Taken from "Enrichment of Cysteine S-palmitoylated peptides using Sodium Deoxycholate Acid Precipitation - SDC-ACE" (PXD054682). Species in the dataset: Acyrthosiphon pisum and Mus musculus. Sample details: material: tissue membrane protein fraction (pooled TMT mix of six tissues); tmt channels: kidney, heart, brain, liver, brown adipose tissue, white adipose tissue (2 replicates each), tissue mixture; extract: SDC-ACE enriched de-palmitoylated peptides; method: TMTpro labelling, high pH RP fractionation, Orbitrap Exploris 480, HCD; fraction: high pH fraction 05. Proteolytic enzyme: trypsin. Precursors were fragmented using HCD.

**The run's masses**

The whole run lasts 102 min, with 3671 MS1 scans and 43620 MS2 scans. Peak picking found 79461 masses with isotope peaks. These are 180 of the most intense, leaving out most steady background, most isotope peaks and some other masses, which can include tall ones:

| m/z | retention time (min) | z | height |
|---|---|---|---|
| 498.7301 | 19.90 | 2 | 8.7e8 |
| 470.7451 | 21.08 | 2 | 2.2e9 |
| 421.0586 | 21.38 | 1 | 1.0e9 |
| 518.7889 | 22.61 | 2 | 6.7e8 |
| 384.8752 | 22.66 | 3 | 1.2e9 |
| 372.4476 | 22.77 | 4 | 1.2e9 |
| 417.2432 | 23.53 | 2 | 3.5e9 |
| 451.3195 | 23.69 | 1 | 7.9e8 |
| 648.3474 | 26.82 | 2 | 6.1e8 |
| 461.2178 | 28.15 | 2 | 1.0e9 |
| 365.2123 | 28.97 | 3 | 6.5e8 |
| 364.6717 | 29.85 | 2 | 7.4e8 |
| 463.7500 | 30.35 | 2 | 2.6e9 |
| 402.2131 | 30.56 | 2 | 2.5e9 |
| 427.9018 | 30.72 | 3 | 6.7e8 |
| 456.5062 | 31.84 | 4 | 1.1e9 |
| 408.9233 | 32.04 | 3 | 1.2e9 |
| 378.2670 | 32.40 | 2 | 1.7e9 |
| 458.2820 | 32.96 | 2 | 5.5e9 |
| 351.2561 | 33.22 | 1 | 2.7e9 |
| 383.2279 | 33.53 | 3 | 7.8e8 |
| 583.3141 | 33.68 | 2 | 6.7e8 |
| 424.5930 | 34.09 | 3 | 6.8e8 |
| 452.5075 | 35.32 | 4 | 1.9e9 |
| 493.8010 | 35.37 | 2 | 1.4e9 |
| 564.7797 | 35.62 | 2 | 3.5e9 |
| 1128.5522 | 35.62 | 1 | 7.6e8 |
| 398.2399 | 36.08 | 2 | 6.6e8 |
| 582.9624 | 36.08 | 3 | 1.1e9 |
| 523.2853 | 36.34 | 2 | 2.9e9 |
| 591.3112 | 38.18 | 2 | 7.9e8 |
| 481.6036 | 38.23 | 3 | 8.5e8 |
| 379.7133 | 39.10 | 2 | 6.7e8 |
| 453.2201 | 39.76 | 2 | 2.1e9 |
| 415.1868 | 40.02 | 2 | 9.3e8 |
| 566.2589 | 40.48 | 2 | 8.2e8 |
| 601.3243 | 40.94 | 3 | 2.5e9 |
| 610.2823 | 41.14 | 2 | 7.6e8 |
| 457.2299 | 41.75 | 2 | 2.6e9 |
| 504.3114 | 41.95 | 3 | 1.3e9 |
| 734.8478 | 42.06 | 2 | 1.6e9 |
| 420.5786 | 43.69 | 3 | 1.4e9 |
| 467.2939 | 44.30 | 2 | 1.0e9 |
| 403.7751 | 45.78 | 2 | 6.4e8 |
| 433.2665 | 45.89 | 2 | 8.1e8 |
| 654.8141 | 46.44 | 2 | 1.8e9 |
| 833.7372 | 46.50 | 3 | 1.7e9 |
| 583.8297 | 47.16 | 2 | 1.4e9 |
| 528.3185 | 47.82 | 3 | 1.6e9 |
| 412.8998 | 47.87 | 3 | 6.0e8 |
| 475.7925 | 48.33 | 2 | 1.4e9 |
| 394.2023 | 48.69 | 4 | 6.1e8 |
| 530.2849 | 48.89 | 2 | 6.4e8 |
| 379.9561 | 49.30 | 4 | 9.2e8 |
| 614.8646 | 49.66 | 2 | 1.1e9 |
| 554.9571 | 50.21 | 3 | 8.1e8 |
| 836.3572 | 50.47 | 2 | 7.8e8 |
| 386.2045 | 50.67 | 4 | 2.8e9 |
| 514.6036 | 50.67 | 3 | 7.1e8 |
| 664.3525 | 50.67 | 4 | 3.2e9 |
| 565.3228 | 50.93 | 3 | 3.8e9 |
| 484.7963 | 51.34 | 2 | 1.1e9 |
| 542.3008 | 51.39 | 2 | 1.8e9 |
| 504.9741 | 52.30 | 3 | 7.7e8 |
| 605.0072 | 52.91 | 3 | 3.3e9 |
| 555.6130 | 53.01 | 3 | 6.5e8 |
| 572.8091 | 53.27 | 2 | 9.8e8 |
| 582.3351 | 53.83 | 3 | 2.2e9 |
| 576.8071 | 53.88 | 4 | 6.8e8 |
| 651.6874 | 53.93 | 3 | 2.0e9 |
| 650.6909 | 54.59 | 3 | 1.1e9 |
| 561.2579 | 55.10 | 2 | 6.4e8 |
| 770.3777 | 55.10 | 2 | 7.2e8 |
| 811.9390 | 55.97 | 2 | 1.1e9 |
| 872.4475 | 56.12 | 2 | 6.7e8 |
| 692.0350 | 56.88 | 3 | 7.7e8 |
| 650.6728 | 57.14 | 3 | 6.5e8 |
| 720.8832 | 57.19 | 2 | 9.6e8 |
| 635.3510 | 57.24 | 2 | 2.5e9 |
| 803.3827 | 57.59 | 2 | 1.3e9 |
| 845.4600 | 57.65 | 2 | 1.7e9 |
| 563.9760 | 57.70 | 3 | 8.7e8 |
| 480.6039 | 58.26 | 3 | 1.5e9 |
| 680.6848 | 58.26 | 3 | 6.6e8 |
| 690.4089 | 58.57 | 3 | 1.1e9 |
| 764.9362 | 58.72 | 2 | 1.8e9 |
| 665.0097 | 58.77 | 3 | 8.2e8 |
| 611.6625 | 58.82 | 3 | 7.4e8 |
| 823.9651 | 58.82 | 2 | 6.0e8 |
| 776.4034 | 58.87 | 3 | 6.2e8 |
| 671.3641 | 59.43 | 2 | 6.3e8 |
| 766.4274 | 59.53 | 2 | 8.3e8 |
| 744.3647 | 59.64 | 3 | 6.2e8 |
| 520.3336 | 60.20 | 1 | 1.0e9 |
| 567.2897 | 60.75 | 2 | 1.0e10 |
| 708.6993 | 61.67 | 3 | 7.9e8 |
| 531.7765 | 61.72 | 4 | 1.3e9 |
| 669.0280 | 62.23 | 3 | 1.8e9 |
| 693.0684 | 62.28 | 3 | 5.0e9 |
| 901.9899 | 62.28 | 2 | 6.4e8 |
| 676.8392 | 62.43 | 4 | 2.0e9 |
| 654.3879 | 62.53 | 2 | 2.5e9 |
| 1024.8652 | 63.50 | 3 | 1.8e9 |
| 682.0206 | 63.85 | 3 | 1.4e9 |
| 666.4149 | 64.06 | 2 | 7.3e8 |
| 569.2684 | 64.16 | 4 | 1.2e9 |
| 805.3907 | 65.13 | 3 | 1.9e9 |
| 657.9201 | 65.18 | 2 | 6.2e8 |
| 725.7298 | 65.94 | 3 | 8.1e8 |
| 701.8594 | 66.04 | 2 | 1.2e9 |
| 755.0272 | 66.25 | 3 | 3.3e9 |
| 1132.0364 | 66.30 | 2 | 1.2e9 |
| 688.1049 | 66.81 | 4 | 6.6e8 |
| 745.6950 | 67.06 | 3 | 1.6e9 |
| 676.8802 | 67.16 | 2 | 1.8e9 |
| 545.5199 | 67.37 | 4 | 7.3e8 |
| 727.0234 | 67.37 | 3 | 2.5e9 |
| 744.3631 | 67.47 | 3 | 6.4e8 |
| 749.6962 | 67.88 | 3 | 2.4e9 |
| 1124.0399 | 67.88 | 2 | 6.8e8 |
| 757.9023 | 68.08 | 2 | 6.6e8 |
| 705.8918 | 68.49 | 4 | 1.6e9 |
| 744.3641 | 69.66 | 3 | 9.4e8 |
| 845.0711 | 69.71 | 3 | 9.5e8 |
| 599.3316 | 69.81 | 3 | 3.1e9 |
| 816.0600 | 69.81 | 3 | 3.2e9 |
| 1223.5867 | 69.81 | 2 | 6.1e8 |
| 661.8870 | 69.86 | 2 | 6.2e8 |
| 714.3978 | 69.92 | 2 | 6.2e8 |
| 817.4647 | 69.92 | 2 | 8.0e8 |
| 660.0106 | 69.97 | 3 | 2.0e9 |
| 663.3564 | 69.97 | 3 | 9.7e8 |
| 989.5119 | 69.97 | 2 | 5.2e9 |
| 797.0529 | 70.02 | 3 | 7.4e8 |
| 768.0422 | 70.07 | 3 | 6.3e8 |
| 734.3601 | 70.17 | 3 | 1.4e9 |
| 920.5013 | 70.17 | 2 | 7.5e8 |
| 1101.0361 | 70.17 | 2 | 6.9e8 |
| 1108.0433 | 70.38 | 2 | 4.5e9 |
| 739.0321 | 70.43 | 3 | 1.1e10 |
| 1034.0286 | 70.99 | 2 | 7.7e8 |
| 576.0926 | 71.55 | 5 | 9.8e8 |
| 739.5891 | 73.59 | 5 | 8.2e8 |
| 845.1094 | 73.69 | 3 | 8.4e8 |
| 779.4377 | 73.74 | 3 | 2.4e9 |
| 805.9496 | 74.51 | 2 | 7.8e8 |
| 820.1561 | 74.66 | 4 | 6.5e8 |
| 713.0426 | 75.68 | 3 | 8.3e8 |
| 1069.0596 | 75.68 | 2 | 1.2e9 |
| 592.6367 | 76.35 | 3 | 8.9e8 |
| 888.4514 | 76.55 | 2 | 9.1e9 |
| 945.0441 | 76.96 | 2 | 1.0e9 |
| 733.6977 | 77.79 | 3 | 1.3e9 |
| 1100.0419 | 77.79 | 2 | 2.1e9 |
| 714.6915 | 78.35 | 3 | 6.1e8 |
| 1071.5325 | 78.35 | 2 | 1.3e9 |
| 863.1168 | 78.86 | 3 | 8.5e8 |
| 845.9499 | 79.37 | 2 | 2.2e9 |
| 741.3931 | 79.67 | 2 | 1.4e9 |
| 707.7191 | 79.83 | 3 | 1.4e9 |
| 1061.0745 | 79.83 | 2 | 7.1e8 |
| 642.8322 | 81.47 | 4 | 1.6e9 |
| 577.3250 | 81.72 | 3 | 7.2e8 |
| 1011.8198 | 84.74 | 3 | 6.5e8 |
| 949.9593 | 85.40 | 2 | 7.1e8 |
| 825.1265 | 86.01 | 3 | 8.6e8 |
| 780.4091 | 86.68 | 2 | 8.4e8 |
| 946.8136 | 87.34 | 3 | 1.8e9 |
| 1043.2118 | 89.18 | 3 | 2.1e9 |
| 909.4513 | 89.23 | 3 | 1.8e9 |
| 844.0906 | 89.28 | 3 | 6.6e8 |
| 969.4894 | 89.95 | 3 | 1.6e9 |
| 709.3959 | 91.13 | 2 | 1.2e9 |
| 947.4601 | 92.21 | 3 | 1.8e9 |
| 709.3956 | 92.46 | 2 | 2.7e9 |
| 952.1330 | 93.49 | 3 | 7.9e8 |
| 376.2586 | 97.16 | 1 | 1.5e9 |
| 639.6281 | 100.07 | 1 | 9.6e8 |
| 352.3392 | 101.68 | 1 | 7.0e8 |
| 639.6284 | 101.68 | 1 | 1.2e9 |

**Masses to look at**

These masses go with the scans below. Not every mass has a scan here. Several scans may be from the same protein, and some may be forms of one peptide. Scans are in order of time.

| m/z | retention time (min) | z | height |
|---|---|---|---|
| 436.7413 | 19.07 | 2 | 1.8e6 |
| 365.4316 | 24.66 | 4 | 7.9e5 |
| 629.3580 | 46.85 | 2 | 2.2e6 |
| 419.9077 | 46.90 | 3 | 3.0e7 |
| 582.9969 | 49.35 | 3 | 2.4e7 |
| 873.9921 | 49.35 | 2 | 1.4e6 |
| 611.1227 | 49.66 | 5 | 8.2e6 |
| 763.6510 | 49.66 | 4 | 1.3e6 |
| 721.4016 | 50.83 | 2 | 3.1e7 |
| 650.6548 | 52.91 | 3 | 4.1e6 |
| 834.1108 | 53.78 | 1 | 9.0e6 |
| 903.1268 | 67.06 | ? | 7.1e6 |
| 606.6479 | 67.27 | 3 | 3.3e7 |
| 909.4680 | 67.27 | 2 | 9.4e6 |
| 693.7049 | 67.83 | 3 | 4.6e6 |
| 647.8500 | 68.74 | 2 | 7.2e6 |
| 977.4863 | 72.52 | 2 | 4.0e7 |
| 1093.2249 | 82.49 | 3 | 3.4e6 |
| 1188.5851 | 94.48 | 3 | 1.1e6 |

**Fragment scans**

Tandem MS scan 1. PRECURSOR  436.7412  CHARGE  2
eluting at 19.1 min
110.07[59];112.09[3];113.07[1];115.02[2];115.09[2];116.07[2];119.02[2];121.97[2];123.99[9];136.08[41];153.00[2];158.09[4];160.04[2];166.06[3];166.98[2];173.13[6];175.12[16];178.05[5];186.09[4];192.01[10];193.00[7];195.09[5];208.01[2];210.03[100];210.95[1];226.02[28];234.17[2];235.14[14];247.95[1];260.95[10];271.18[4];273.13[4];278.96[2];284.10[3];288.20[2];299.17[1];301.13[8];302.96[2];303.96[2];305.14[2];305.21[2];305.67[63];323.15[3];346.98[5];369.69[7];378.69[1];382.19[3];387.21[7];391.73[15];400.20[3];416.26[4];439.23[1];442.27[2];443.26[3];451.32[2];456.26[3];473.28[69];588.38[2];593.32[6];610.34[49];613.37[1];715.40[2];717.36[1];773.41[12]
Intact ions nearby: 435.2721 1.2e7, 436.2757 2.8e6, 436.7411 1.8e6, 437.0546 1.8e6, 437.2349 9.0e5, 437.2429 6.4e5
Sequence: VYHGQLR
Conf.: secure
Source protein: Cubilin (Cubn, Q9JLB4)
Matched peaks:
* 110.07 = immonium H
* 112.09 = immonium R-NH3
* 136.08 = immonium Y
* 158.09 = y1-NH3
* 175.12 = y1
* 186.09 = internal GQ
* 195.09 = internal HG
* 235.14 = a2
* 271.18 = y2-NH3
* 273.13 = internal YH-CO
* 288.20 = y2
* 299.17 = internal GQL
* 301.13 = internal YH
* 305.67 = y5^2
* 323.15 = internal HGQ
* 378.69 = y6-NH3^2
* 382.19 = b3-H2O
* 387.21 = y6^2
* 400.20 = b3
* 416.26 = y3
* 456.26 = y4-NH3
* 473.28 = y4
* 593.32 = y5-NH3
* 610.34 = y5
* 773.41 = y6

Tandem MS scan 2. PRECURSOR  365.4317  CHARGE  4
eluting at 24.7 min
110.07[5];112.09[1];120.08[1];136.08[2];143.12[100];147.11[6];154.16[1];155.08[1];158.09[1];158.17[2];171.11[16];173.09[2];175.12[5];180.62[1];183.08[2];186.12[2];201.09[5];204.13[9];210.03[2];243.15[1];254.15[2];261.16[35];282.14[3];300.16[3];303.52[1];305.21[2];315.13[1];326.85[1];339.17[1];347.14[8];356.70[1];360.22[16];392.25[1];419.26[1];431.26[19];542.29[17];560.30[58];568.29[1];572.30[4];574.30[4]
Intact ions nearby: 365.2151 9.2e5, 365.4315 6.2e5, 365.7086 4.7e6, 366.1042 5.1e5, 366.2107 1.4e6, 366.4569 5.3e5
Sequence: [TMTpro]-NESHDYPHR
Conf.: probable
Source protein: Tyrosine-protein phosphatase non-receptor type 2 (Ptpn2, Q06180)
Matched peaks:
* 110.07 = immonium H
* 112.09 = immonium R-NH3
* 136.08 = immonium Y
* 158.09 = y1-NH3
* 175.12 = y1
* 305.21 = whole tag
* 419.26 = b1
* 572.30 = y4

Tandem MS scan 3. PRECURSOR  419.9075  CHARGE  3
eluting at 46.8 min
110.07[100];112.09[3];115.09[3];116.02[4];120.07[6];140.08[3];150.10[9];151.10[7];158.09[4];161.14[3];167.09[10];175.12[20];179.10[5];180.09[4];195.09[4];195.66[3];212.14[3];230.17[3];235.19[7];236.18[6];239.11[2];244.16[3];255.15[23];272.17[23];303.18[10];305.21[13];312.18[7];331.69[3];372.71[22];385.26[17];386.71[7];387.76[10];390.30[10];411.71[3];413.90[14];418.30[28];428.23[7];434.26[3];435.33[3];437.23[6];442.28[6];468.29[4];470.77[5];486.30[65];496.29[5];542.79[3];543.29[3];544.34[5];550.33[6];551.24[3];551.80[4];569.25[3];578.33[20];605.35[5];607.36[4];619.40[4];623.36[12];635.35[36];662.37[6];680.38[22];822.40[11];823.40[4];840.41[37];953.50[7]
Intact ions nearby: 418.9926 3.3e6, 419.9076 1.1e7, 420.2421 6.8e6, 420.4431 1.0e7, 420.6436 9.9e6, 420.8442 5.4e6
Sequence: [TMTpro]-LC[Carbamidomethyl]GHTLPR
Conf.: secure
Source protein: Cubilin (Cubn, Q9JLB4)
Matched peaks:
* 110.07 = immonium H
* 112.09 = immonium R-NH3
* 158.09 = y1-NH3
* 167.09 = internal GH-CO
* 175.12 = y1
* 195.09 = internal GH
* 239.11 = internal HT
* 255.15 = y2-NH3
* 272.17 = y2
* 303.18 = y5-H2O^2
* 305.21 = whole tag
* 312.18 = y5^2
* 331.69 = y6-H2O^2
* 385.26 = y3
* 386.71 = b4^2
* 390.30 = a1
* 411.71 = y7-H2O^2
* 413.90 = precursor-H2O^3
* 418.30 = b1
* 428.23 = b5-H2O^2
* 437.23 = b5^2
* 468.29 = y4-H2O
* 486.30 = y4
* 550.33 = a2
* 578.33 = b2
* 605.35 = y5-H2O
* 607.36 = a3
* 623.36 = y5
* 635.35 = b3
* 662.37 = y6-H2O
* 680.38 = y6
* 822.40 = y7-H2O
* 840.41 = y7

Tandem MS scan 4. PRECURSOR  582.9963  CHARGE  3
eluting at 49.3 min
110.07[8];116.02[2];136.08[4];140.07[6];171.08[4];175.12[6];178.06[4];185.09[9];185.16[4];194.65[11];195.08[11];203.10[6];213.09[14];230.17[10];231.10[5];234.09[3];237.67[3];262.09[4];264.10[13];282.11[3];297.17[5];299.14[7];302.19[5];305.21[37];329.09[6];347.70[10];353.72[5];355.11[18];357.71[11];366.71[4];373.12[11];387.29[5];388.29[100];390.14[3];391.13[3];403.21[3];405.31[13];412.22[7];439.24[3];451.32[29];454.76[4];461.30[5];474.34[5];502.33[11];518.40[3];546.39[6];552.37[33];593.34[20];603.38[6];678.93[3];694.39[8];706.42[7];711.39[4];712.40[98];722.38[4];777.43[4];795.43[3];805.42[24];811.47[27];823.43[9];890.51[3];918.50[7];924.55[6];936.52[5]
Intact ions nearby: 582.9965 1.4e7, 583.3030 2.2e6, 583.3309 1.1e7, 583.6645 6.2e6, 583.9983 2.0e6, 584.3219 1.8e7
Sequence: ETC[Carbamidomethyl]K[TMTpro]LVC[Carbamidomethyl]TK[TMTpro]
Conf.: secure
Source protein: Transmembrane 9 superfamily member 2 (Tm9sf2, P58021)
Matched peaks:
* 203.10 = a2
* 213.09 = b2-H2O
* 231.10 = b2
* 234.09 = internal TC[Carbamidomethyl]-CO
* 262.09 = internal TC[Carbamidomethyl]
* 305.21 = whole tag
* 347.70 = y3-H2O^2
* 373.12 = b3-H2O
* 391.13 = b3
* 403.21 = b4-H2O^2
* 412.22 = b4^2
* 451.32 = y1
* 518.40 = internal K[TMTpro]L-CO
* 546.39 = internal K[TMTpro]L
* 552.37 = y2
* 593.34 = internal C[Carbamidomethyl]K[TMTpro]
* 678.93 = y6^2
* 694.39 = y3-H2O
* 706.42 = internal C[Carbamidomethyl]K[TMTpro]L
* 712.40 = y3
* 795.43 = a4
* 805.42 = b4-H2O
* 811.47 = y4
* 823.43 = b4
* 918.50 = b5-H2O
* 924.55 = y5
* 936.52 = b5

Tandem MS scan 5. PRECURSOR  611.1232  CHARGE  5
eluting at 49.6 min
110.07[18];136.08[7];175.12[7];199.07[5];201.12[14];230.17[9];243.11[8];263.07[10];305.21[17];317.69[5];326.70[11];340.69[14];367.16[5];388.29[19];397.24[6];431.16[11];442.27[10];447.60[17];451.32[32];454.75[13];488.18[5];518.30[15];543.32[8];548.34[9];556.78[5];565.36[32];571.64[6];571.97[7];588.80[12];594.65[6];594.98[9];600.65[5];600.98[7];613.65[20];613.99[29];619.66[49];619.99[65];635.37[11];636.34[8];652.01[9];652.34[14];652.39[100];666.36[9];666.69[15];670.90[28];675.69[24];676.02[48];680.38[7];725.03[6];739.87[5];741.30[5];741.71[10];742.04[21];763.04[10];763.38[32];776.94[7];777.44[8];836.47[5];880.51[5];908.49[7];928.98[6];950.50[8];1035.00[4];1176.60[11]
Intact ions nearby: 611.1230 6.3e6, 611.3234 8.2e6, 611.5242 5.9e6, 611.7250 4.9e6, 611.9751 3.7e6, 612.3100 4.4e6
Sequence: [TMTpro]-HTHIDK[TMTpro]PDC[Carbamidomethyl]SGPAM[Oxidation]DISNK[TMTpro]
Conf.: secure
Source protein: Transmembrane 9 superfamily member 2 (Tm9sf2, P58021)
Matched peaks:
* 110.07 = immonium H
* 201.12 = internal IS
* 263.07 = internal M[Oxidation]D
* 305.21 = whole tag
* 340.69 = b3^2
* 397.24 = b4^2
* 431.16 = internal PAM[Oxidation]D
* 442.27 = b1
* 447.60 = b6^3
* 451.32 = y1
* 454.75 = b5^2
* 518.30 = b8^3
* 543.32 = b2
* 548.34 = y2-NH3
* 565.36 = y2
* 571.64 = b9^3
* 571.97 = b9^3+i
* 600.65 = b10^3
* 600.98 = b10^3+i
* 619.66 = b11^3
* 619.99 = b11^3+i
* 635.37 = y3-NH3
* 652.01 = b12^3
* 652.34 = b12^3+i
* 652.39 = y3
* 670.90 = b6^2
* 675.69 = b13^3
* 676.02 = b13^3+i
* 680.38 = b3
* 763.04 = b15^3
* 776.94 = b8^2
* 777.44 = b8^2+i
* 880.51 = y5
* 908.49 = b5
* 928.98 = b11^2

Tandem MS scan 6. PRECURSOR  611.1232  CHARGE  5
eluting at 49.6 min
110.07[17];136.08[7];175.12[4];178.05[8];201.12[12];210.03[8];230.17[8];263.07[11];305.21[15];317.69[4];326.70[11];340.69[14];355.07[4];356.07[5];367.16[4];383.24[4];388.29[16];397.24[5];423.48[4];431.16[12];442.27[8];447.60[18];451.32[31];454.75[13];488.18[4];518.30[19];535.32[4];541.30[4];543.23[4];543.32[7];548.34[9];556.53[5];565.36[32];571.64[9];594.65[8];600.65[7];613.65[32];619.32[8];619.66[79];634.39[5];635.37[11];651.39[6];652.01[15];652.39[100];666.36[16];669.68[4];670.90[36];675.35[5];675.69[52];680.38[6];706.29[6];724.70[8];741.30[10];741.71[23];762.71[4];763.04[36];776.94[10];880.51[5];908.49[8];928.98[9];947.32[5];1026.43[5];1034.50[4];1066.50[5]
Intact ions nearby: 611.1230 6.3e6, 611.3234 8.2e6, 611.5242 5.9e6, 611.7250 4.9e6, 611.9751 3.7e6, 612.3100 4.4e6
Same precursor as scan 5 and at about the same time. The peaks in common include scan 5's b11^3, b12^3, b13^3, b15^3, y1, y2, y3 and y5.
Sequence: [TMTpro]-HTHIDK[TMTpro]PDC[Carbamidomethyl]SGPAM[Oxidation]DISNK[TMTpro]
Conf.: secure
Source protein: Transmembrane 9 superfamily member 2 (Tm9sf2, P58021)
Matched peaks:
* 110.07 = immonium H
* 201.12 = internal IS
* 263.07 = internal M[Oxidation]D
* 305.21 = whole tag
* 340.69 = b3^2
* 397.24 = b4^2
* 431.16 = internal PAM[Oxidation]D
* 442.27 = b1
* 447.60 = b6^3
* 451.32 = y1
* 454.75 = b5^2
* 518.30 = b8^3
* 543.32 = b2
* 548.34 = y2-NH3
* 565.36 = y2
* 571.64 = b9^3
* 600.65 = b10^3
* 619.66 = b11^3
* 634.39 = y3-H2O
* 635.37 = y3-NH3
* 652.01 = b12^3
* 652.39 = y3
* 670.90 = b6^2
* 675.69 = b13^3
* 680.38 = b3
* 724.70 = b14^3
* 763.04 = b15^3
* 776.94 = b8^2
* 880.51 = y5
* 908.49 = b5
* 928.98 = b11^2

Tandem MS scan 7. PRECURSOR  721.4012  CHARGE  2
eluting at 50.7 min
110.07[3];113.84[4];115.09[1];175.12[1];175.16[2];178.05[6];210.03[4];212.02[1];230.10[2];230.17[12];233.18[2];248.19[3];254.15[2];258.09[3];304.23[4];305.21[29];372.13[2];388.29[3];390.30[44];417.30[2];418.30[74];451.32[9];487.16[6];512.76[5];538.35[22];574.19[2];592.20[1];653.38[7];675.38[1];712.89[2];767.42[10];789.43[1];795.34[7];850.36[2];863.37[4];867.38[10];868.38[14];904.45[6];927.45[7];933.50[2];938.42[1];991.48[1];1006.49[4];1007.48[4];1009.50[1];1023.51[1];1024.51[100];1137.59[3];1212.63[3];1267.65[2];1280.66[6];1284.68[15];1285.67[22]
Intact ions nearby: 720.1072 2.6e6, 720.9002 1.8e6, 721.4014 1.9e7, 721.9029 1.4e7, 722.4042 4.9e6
Sequence: [TMTpro]-IPC[Carbamidomethyl]NDSK[TMTpro]
Conf.: secure
Source protein: Eukaryotic translation initiation factor 3 subunit I (Eif3i, Q9QZD9)
Matched peaks:
* 230.10 = internal PC[Carbamidomethyl]-CO
* 258.09 = internal PC[Carbamidomethyl]
* 305.21 = whole tag
* 372.13 = internal PC[Carbamidomethyl]N
* 390.30 = a1
* 418.30 = b1
* 451.32 = y1
* 487.16 = internal PC[Carbamidomethyl]ND
* 512.76 = y6^2
* 538.35 = y2
* 574.19 = internal PC[Carbamidomethyl]NDS
* 653.38 = y3
* 675.38 = b3
* 712.89 = precursor-NH3^2
* 767.42 = y4
* 789.43 = b4
* 904.45 = b5
* 927.45 = y5
* 991.48 = b6
* 1006.49 = y6-H2O
* 1007.48 = y6-NH3
* 1024.51 = y6

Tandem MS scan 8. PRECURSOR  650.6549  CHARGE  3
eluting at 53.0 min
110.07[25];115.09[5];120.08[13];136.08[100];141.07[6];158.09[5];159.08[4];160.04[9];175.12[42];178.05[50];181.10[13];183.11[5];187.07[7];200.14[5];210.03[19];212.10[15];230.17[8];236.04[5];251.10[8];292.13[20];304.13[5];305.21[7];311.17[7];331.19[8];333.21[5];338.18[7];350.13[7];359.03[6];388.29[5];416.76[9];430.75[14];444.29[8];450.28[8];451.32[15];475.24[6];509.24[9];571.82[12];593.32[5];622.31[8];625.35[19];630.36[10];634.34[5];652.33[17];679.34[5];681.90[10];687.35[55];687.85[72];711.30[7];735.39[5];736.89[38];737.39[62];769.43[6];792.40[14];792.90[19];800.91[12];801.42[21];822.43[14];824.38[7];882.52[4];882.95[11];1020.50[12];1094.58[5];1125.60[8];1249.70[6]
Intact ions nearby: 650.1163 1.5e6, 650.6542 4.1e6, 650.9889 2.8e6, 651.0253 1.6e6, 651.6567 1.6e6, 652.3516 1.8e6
Sequence: ADYQVAC[Carbamidomethyl]GGELRGEGVIR
Conf.: secure
Source protein: Cubilin (Cubn, Q9JLB4)
Matched peaks:
* 136.08 = immonium Y
* 158.09 = y1-NH3
* 159.08 = a2
* 175.12 = y1
* 187.07 = b2
* 350.13 = b3
* 444.29 = y4
* 450.28 = y8^2
* 571.82 = y11^2
* 630.36 = y6
* 687.35 = y13^2
* 687.85 = y13^2+i
* 736.89 = y14^2
* 737.39 = y14^2+i
* 769.43 = y7-NH3
* 792.40 = y15-NH3^2
* 792.90 = y15-NH3^2+i
* 800.91 = y15^2
* 801.42 = y15^2+i
* 882.52 = y8-NH3
* 1125.60 = y11-NH3

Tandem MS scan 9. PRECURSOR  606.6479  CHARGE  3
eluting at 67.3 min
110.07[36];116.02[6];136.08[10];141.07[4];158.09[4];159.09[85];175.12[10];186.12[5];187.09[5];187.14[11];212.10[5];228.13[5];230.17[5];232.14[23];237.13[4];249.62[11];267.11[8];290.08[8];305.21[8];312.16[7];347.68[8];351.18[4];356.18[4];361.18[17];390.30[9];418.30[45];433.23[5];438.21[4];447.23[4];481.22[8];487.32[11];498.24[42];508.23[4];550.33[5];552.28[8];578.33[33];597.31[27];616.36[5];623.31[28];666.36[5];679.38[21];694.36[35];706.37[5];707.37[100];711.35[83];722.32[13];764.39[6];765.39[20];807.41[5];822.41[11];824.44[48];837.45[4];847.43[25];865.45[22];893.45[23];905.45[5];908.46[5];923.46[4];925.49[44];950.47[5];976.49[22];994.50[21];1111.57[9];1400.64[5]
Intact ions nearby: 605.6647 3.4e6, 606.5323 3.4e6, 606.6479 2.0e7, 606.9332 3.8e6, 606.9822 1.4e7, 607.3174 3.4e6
Sequence: [TMTpro]-IC[Carbamidomethyl]EWTINVHEGR
Conf.: secure
Source protein: Cubilin (Cubn, Q9JLB4)
Matched peaks:
* 110.07 = immonium H
* 158.09 = y1-NH3
* 159.09 = immonium W
* 175.12 = y1
* 228.13 = internal IN
* 232.14 = y2
* 237.13 = internal VH
* 249.62 = y4^2
* 267.11 = internal HE
* 290.08 = internal C[Carbamidomethyl]E
* 305.21 = whole tag
* 351.18 = internal NVH
* 356.18 = y6^2
* 361.18 = y3
* 390.30 = a1
* 418.30 = b1
* 481.22 = y4-NH3
* 498.24 = y4
* 550.33 = a2
* 578.33 = b2
* 597.31 = y5
* 679.38 = a3
* 707.37 = b3
* 711.35 = y6
* 807.41 = y7-NH3
* 822.41 = b11^2
* 824.44 = y7
* 893.45 = b4
* 908.46 = y8-NH3
* 925.49 = y8
* 976.49 = b5-H2O
* 994.50 = b5
* 1111.57 = y9
* 1400.64 = y11

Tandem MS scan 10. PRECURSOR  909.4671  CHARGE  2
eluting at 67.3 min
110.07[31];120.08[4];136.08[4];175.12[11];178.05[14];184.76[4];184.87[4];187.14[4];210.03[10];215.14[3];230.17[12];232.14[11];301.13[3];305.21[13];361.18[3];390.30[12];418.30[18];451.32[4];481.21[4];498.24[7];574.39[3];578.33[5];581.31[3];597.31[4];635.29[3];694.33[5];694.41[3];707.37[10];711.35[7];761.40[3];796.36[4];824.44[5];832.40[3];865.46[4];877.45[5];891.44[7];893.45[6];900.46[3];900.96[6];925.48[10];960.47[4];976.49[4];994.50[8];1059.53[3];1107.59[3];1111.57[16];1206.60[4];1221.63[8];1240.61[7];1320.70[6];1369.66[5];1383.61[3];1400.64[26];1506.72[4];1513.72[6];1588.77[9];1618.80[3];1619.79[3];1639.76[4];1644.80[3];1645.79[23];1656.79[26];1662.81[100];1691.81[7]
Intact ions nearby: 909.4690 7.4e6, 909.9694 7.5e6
Same neutral mass as scan 9, in a different charge state and at about the same time. The peaks in common include that scan's y3, y4, y5, y6, y7, y8, y9 and y11.
Sequence: [TMTpro]-IC[Carbamidomethyl]EWTINVHEGR
Conf.: secure
Source protein: Cubilin (Cubn, Q9JLB4)
Matched peaks:
* 110.07 = immonium H
* 175.12 = y1
* 187.14 = internal TI-CO
* 215.14 = internal TI
* 232.14 = y2
* 305.21 = whole tag
* 361.18 = y3
* 390.30 = a1
* 418.30 = b1
* 481.21 = y4-NH3
* 498.24 = y4
* 578.33 = b2
* 597.31 = y5
* 694.33 = y6-NH3
* 707.37 = b3
* 711.35 = y6
* 824.44 = y7
* 865.46 = a4
* 893.45 = b4
* 900.46 = precursor-H2O^2
* 900.96 = precursor-NH3^2
* 925.48 = y8
* 976.49 = b5-H2O
* 994.50 = b5
* 1107.59 = b6
* 1111.57 = y9
* 1221.63 = b7
* 1240.61 = y10
* 1320.70 = b8
* 1383.61 = y11-NH3
* 1400.64 = y11

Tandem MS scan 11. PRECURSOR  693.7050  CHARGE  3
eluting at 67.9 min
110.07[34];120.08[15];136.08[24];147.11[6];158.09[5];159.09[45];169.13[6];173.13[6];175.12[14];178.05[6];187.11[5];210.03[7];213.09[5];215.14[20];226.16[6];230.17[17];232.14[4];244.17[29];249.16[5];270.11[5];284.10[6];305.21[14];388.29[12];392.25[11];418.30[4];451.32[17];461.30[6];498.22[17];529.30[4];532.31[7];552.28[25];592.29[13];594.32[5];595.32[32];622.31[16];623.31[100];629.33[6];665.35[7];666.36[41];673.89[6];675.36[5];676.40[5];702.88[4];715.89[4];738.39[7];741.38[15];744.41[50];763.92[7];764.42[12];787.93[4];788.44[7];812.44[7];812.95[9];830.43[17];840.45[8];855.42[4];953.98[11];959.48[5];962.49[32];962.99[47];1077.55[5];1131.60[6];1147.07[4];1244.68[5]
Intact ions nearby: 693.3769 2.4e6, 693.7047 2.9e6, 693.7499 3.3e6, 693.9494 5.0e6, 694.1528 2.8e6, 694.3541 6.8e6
Sequence: [TMTpro]-DGDSRLSQQLAVLC[Carbamidomethyl]GR
Conf.: secure
Source protein: Cubilin (Cubn, Q9JLB4)
Matched peaks:
* 158.09 = y1-NH3
* 175.12 = y1
* 232.14 = y2
* 305.21 = whole tag
* 392.25 = a1
* 592.29 = b3
* 675.36 = y6
* 702.88 = b10^2
* 738.39 = b11^2
* 744.41 = y13^2
* 787.93 = b12^2
* 788.44 = y7
* 830.43 = y15^2
* 1131.60 = y10
* 1244.68 = y11

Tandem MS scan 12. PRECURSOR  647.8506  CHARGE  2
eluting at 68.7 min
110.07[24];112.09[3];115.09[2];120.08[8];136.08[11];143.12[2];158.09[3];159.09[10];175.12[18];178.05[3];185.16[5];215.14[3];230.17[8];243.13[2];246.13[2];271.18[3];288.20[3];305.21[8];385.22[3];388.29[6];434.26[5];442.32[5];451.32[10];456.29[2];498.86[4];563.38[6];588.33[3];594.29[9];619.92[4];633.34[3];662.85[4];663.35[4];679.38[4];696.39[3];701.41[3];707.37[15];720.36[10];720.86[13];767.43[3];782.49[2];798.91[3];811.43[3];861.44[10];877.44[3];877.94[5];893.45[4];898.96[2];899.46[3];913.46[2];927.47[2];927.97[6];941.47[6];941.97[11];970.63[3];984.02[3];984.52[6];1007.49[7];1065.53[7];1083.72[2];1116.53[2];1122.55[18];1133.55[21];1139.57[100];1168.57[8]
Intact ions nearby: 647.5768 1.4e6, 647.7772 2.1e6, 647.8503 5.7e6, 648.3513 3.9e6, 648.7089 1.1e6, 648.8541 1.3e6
Sequence: [TMTpro]-EC[Carbamidomethyl]IWNIR
Conf.: secure
Source protein: Cubilin (Cubn, Q9JLB4)
Matched peaks:
* 112.09 = immonium R-NH3
* 158.09 = y1-NH3
* 159.09 = immonium W
* 175.12 = y1
* 271.18 = y2-NH3
* 288.20 = y2
* 305.21 = whole tag
* 385.22 = y3-NH3
* 434.26 = b1
* 588.33 = y4
* 594.29 = b2
* 679.38 = a3
* 701.41 = y5
* 707.37 = b3
* 861.44 = y6
* 893.45 = b4
* 1007.49 = b5

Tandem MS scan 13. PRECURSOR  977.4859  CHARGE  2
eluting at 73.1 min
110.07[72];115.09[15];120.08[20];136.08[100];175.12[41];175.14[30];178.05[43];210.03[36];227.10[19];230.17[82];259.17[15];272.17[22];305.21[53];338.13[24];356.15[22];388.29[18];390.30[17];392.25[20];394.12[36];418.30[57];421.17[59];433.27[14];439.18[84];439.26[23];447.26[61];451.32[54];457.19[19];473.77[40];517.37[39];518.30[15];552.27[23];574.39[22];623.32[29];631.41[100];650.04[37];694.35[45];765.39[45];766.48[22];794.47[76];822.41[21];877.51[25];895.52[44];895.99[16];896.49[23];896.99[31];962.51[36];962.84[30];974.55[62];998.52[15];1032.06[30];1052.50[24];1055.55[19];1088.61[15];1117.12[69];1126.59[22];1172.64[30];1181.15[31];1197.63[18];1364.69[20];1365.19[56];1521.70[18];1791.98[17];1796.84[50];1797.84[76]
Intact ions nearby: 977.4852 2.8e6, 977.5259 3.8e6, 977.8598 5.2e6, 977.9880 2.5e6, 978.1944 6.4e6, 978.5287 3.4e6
Sequence: [TMTpro]-QGQGSGQMLWEC[Carbamidomethyl]LR
Conf.: uncertain
Source protein: N-acetylglutamate synthase, mitochondrial (Nags, Q8R4H7), if the peptide is right
Matched peaks:
* 175.12 = y1
* 305.21 = whole tag
* 433.27 = b1
* 1521.70 = y13

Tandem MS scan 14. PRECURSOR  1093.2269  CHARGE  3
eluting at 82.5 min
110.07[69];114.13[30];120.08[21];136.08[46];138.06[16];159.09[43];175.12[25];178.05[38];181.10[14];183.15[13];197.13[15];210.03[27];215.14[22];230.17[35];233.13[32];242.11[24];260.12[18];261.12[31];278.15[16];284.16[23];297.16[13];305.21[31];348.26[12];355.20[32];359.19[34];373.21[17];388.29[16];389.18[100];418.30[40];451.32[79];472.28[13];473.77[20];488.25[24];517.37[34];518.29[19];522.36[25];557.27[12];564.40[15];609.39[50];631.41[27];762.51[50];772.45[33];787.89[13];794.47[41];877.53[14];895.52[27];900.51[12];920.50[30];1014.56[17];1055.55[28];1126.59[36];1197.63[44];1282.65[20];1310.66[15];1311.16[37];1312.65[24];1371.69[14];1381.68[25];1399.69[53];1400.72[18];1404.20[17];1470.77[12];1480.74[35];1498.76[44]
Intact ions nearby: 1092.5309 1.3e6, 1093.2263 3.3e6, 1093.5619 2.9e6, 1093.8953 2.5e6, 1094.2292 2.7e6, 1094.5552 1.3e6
Sequence: ITSAVWGPLGEC[Carbamidomethyl]VIAGHESGELNQYSAK[TMTpro]
Conf.: probable
Source protein: Eukaryotic translation initiation factor 3 subunit I (Eif3i, Q9QZD9)
Matched peaks:
* 110.07 = immonium H
* 136.08 = immonium Y
* 159.09 = immonium W
* 197.13 = b2-H2O
* 215.14 = b2
* 242.11 = internal TSA-H2O
* 260.12 = internal TSA
* 284.16 = b3-H2O
* 305.21 = whole tag
* 355.20 = b4-H2O
* 359.19 = internal TSAV
* 373.21 = b4
* 451.32 = y1
* 472.28 = b5
* 522.36 = y2
* 609.39 = y3
* 772.45 = y4
* 900.51 = y5
* 1014.56 = y6
* 1310.66 = y22^2
* 1311.16 = y22^2+i
* 1400.72 = y10

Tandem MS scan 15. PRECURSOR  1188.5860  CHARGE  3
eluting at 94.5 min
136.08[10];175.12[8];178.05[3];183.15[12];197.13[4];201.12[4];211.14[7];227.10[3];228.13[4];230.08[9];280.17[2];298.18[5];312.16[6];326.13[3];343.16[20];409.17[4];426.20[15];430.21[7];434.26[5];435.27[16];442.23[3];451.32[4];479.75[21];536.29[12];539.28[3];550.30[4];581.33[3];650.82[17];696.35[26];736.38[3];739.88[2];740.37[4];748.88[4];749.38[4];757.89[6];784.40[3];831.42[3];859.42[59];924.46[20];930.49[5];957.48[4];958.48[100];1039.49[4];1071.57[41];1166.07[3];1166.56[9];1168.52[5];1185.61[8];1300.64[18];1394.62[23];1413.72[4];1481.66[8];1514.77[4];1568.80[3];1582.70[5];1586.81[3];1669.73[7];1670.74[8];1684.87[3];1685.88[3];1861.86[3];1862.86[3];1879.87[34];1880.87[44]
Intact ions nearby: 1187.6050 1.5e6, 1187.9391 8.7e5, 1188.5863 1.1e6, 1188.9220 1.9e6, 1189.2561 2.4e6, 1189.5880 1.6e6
Sequence: [TMTpro]-EFDYVINDLTAVPISTSPEEDSTWDFLR
Conf.: secure
Source protein: Spermine synthase (Sms, P97355)
Matched peaks:
* 136.08 = immonium Y
* 175.12 = y1
* 183.15 = internal PI-CO
* 197.13 = internal VP
* 201.12 = internal IS
* 211.14 = internal PI
* 227.10 = internal PE
* 228.13 = internal IN
* 230.08 = internal ND
* 280.17 = internal PIS-H2O
* 298.18 = internal PIS
* 343.16 = internal IND
* 434.26 = b1
* 435.27 = y3
* 442.23 = internal VIND
* 550.30 = y4
* 581.33 = b2
* 696.35 = b3
* 736.38 = y5
* 831.42 = a4
* 859.42 = b4
* 924.46 = y7
* 930.49 = a5
* 958.48 = b5
* 1039.49 = y8
* 1071.57 = b6
* 1168.52 = y9
* 1185.61 = b7
* 1300.64 = b8
* 1394.62 = y11
* 1413.72 = b9
* 1481.66 = y12
* 1514.77 = b10
* 1582.70 = y13
* 1669.73 = y14
* 1670.74 = y14+i
* 1684.87 = b12
* 1685.88 = b12+i
* 1861.86 = y16-H2O
* 1862.86 = y16-NH3
* 1879.87 = y16
* 1880.87 = y16+i

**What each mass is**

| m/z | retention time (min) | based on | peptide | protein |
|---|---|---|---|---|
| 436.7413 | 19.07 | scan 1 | VYHGQLR | Cubn |
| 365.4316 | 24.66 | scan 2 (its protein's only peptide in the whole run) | [TMTpro]-NESHDYPHR | Ptpn2 (rests on one peptide) |
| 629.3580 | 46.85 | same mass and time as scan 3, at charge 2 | [TMTpro]-LC[Carbamidomethyl]GHTLPR | Cubn |
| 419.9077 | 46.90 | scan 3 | [TMTpro]-LC[Carbamidomethyl]GHTLPR | Cubn |
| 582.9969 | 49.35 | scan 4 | ETC[Carbamidomethyl]K[TMTpro]LVC[Carbamidomethyl]TK[TMTpro] | Tm9sf2 |
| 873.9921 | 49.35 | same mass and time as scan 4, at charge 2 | ETC[Carbamidomethyl]K[TMTpro]LVC[Carbamidomethyl]TK[TMTpro] | Tm9sf2 |
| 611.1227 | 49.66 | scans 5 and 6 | [TMTpro]-HTHIDK[TMTpro]PDC[Carbamidomethyl]SGPAM[Oxidation]DISNK[TMTpro] | Tm9sf2 |
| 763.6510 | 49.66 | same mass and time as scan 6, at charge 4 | [TMTpro]-HTHIDK[TMTpro]PDC[Carbamidomethyl]SGPAM[Oxidation]DISNK[TMTpro] | Tm9sf2 |
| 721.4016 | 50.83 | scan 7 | [TMTpro]-IPC[Carbamidomethyl]NDSK[TMTpro] | Eif3i |
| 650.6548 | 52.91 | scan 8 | ADYQVAC[Carbamidomethyl]GGELRGEGVIR | Cubn |
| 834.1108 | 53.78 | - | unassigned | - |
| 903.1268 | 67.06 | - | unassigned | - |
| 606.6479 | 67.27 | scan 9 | [TMTpro]-IC[Carbamidomethyl]EWTINVHEGR | Cubn |
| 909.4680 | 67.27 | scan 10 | [TMTpro]-IC[Carbamidomethyl]EWTINVHEGR | Cubn |
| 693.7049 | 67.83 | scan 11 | [TMTpro]-DGDSRLSQQLAVLC[Carbamidomethyl]GR | Cubn |
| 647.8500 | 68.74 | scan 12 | [TMTpro]-EC[Carbamidomethyl]IWNIR | Cubn |
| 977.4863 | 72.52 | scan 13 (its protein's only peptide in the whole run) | [TMTpro]-QGQGSGQMLWEC[Carbamidomethyl]LR (only a guess) | Nags, if the peptide is right (rests on one peptide) |
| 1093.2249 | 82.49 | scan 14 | ITSAVWGPLGEC[Carbamidomethyl]VIAGHESGELNQYSAK[TMTpro] | Eif3i |
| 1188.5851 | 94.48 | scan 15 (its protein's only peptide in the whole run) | [TMTpro]-EFDYVINDLTAVPISTSPEEDSTWDFLR | Sms (rests on one peptide) |

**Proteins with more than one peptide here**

- Scans 1, 3, 8, 9, 10, 11 and 12: 6 peptides of Cubilin (Cubn, Q9JLB4). These scans cover residues 233-239, 811-828, 1416-1422, 2041-2056, 2296-2303 and 2477-2488 of its 3623 residues.
- Scans 4, 5 and 6: 2 peptides of Transmembrane 9 superfamily member 2 (Tm9sf2, P58021). These scans cover residues 117-125 and 241-259 of its 662 residues.
- Scans 7 and 14: 2 peptides of Eukaryotic translation initiation factor 3 subunit I (Eif3i, Q9QZD9). These scans cover residues 142-176 of its 325 residues.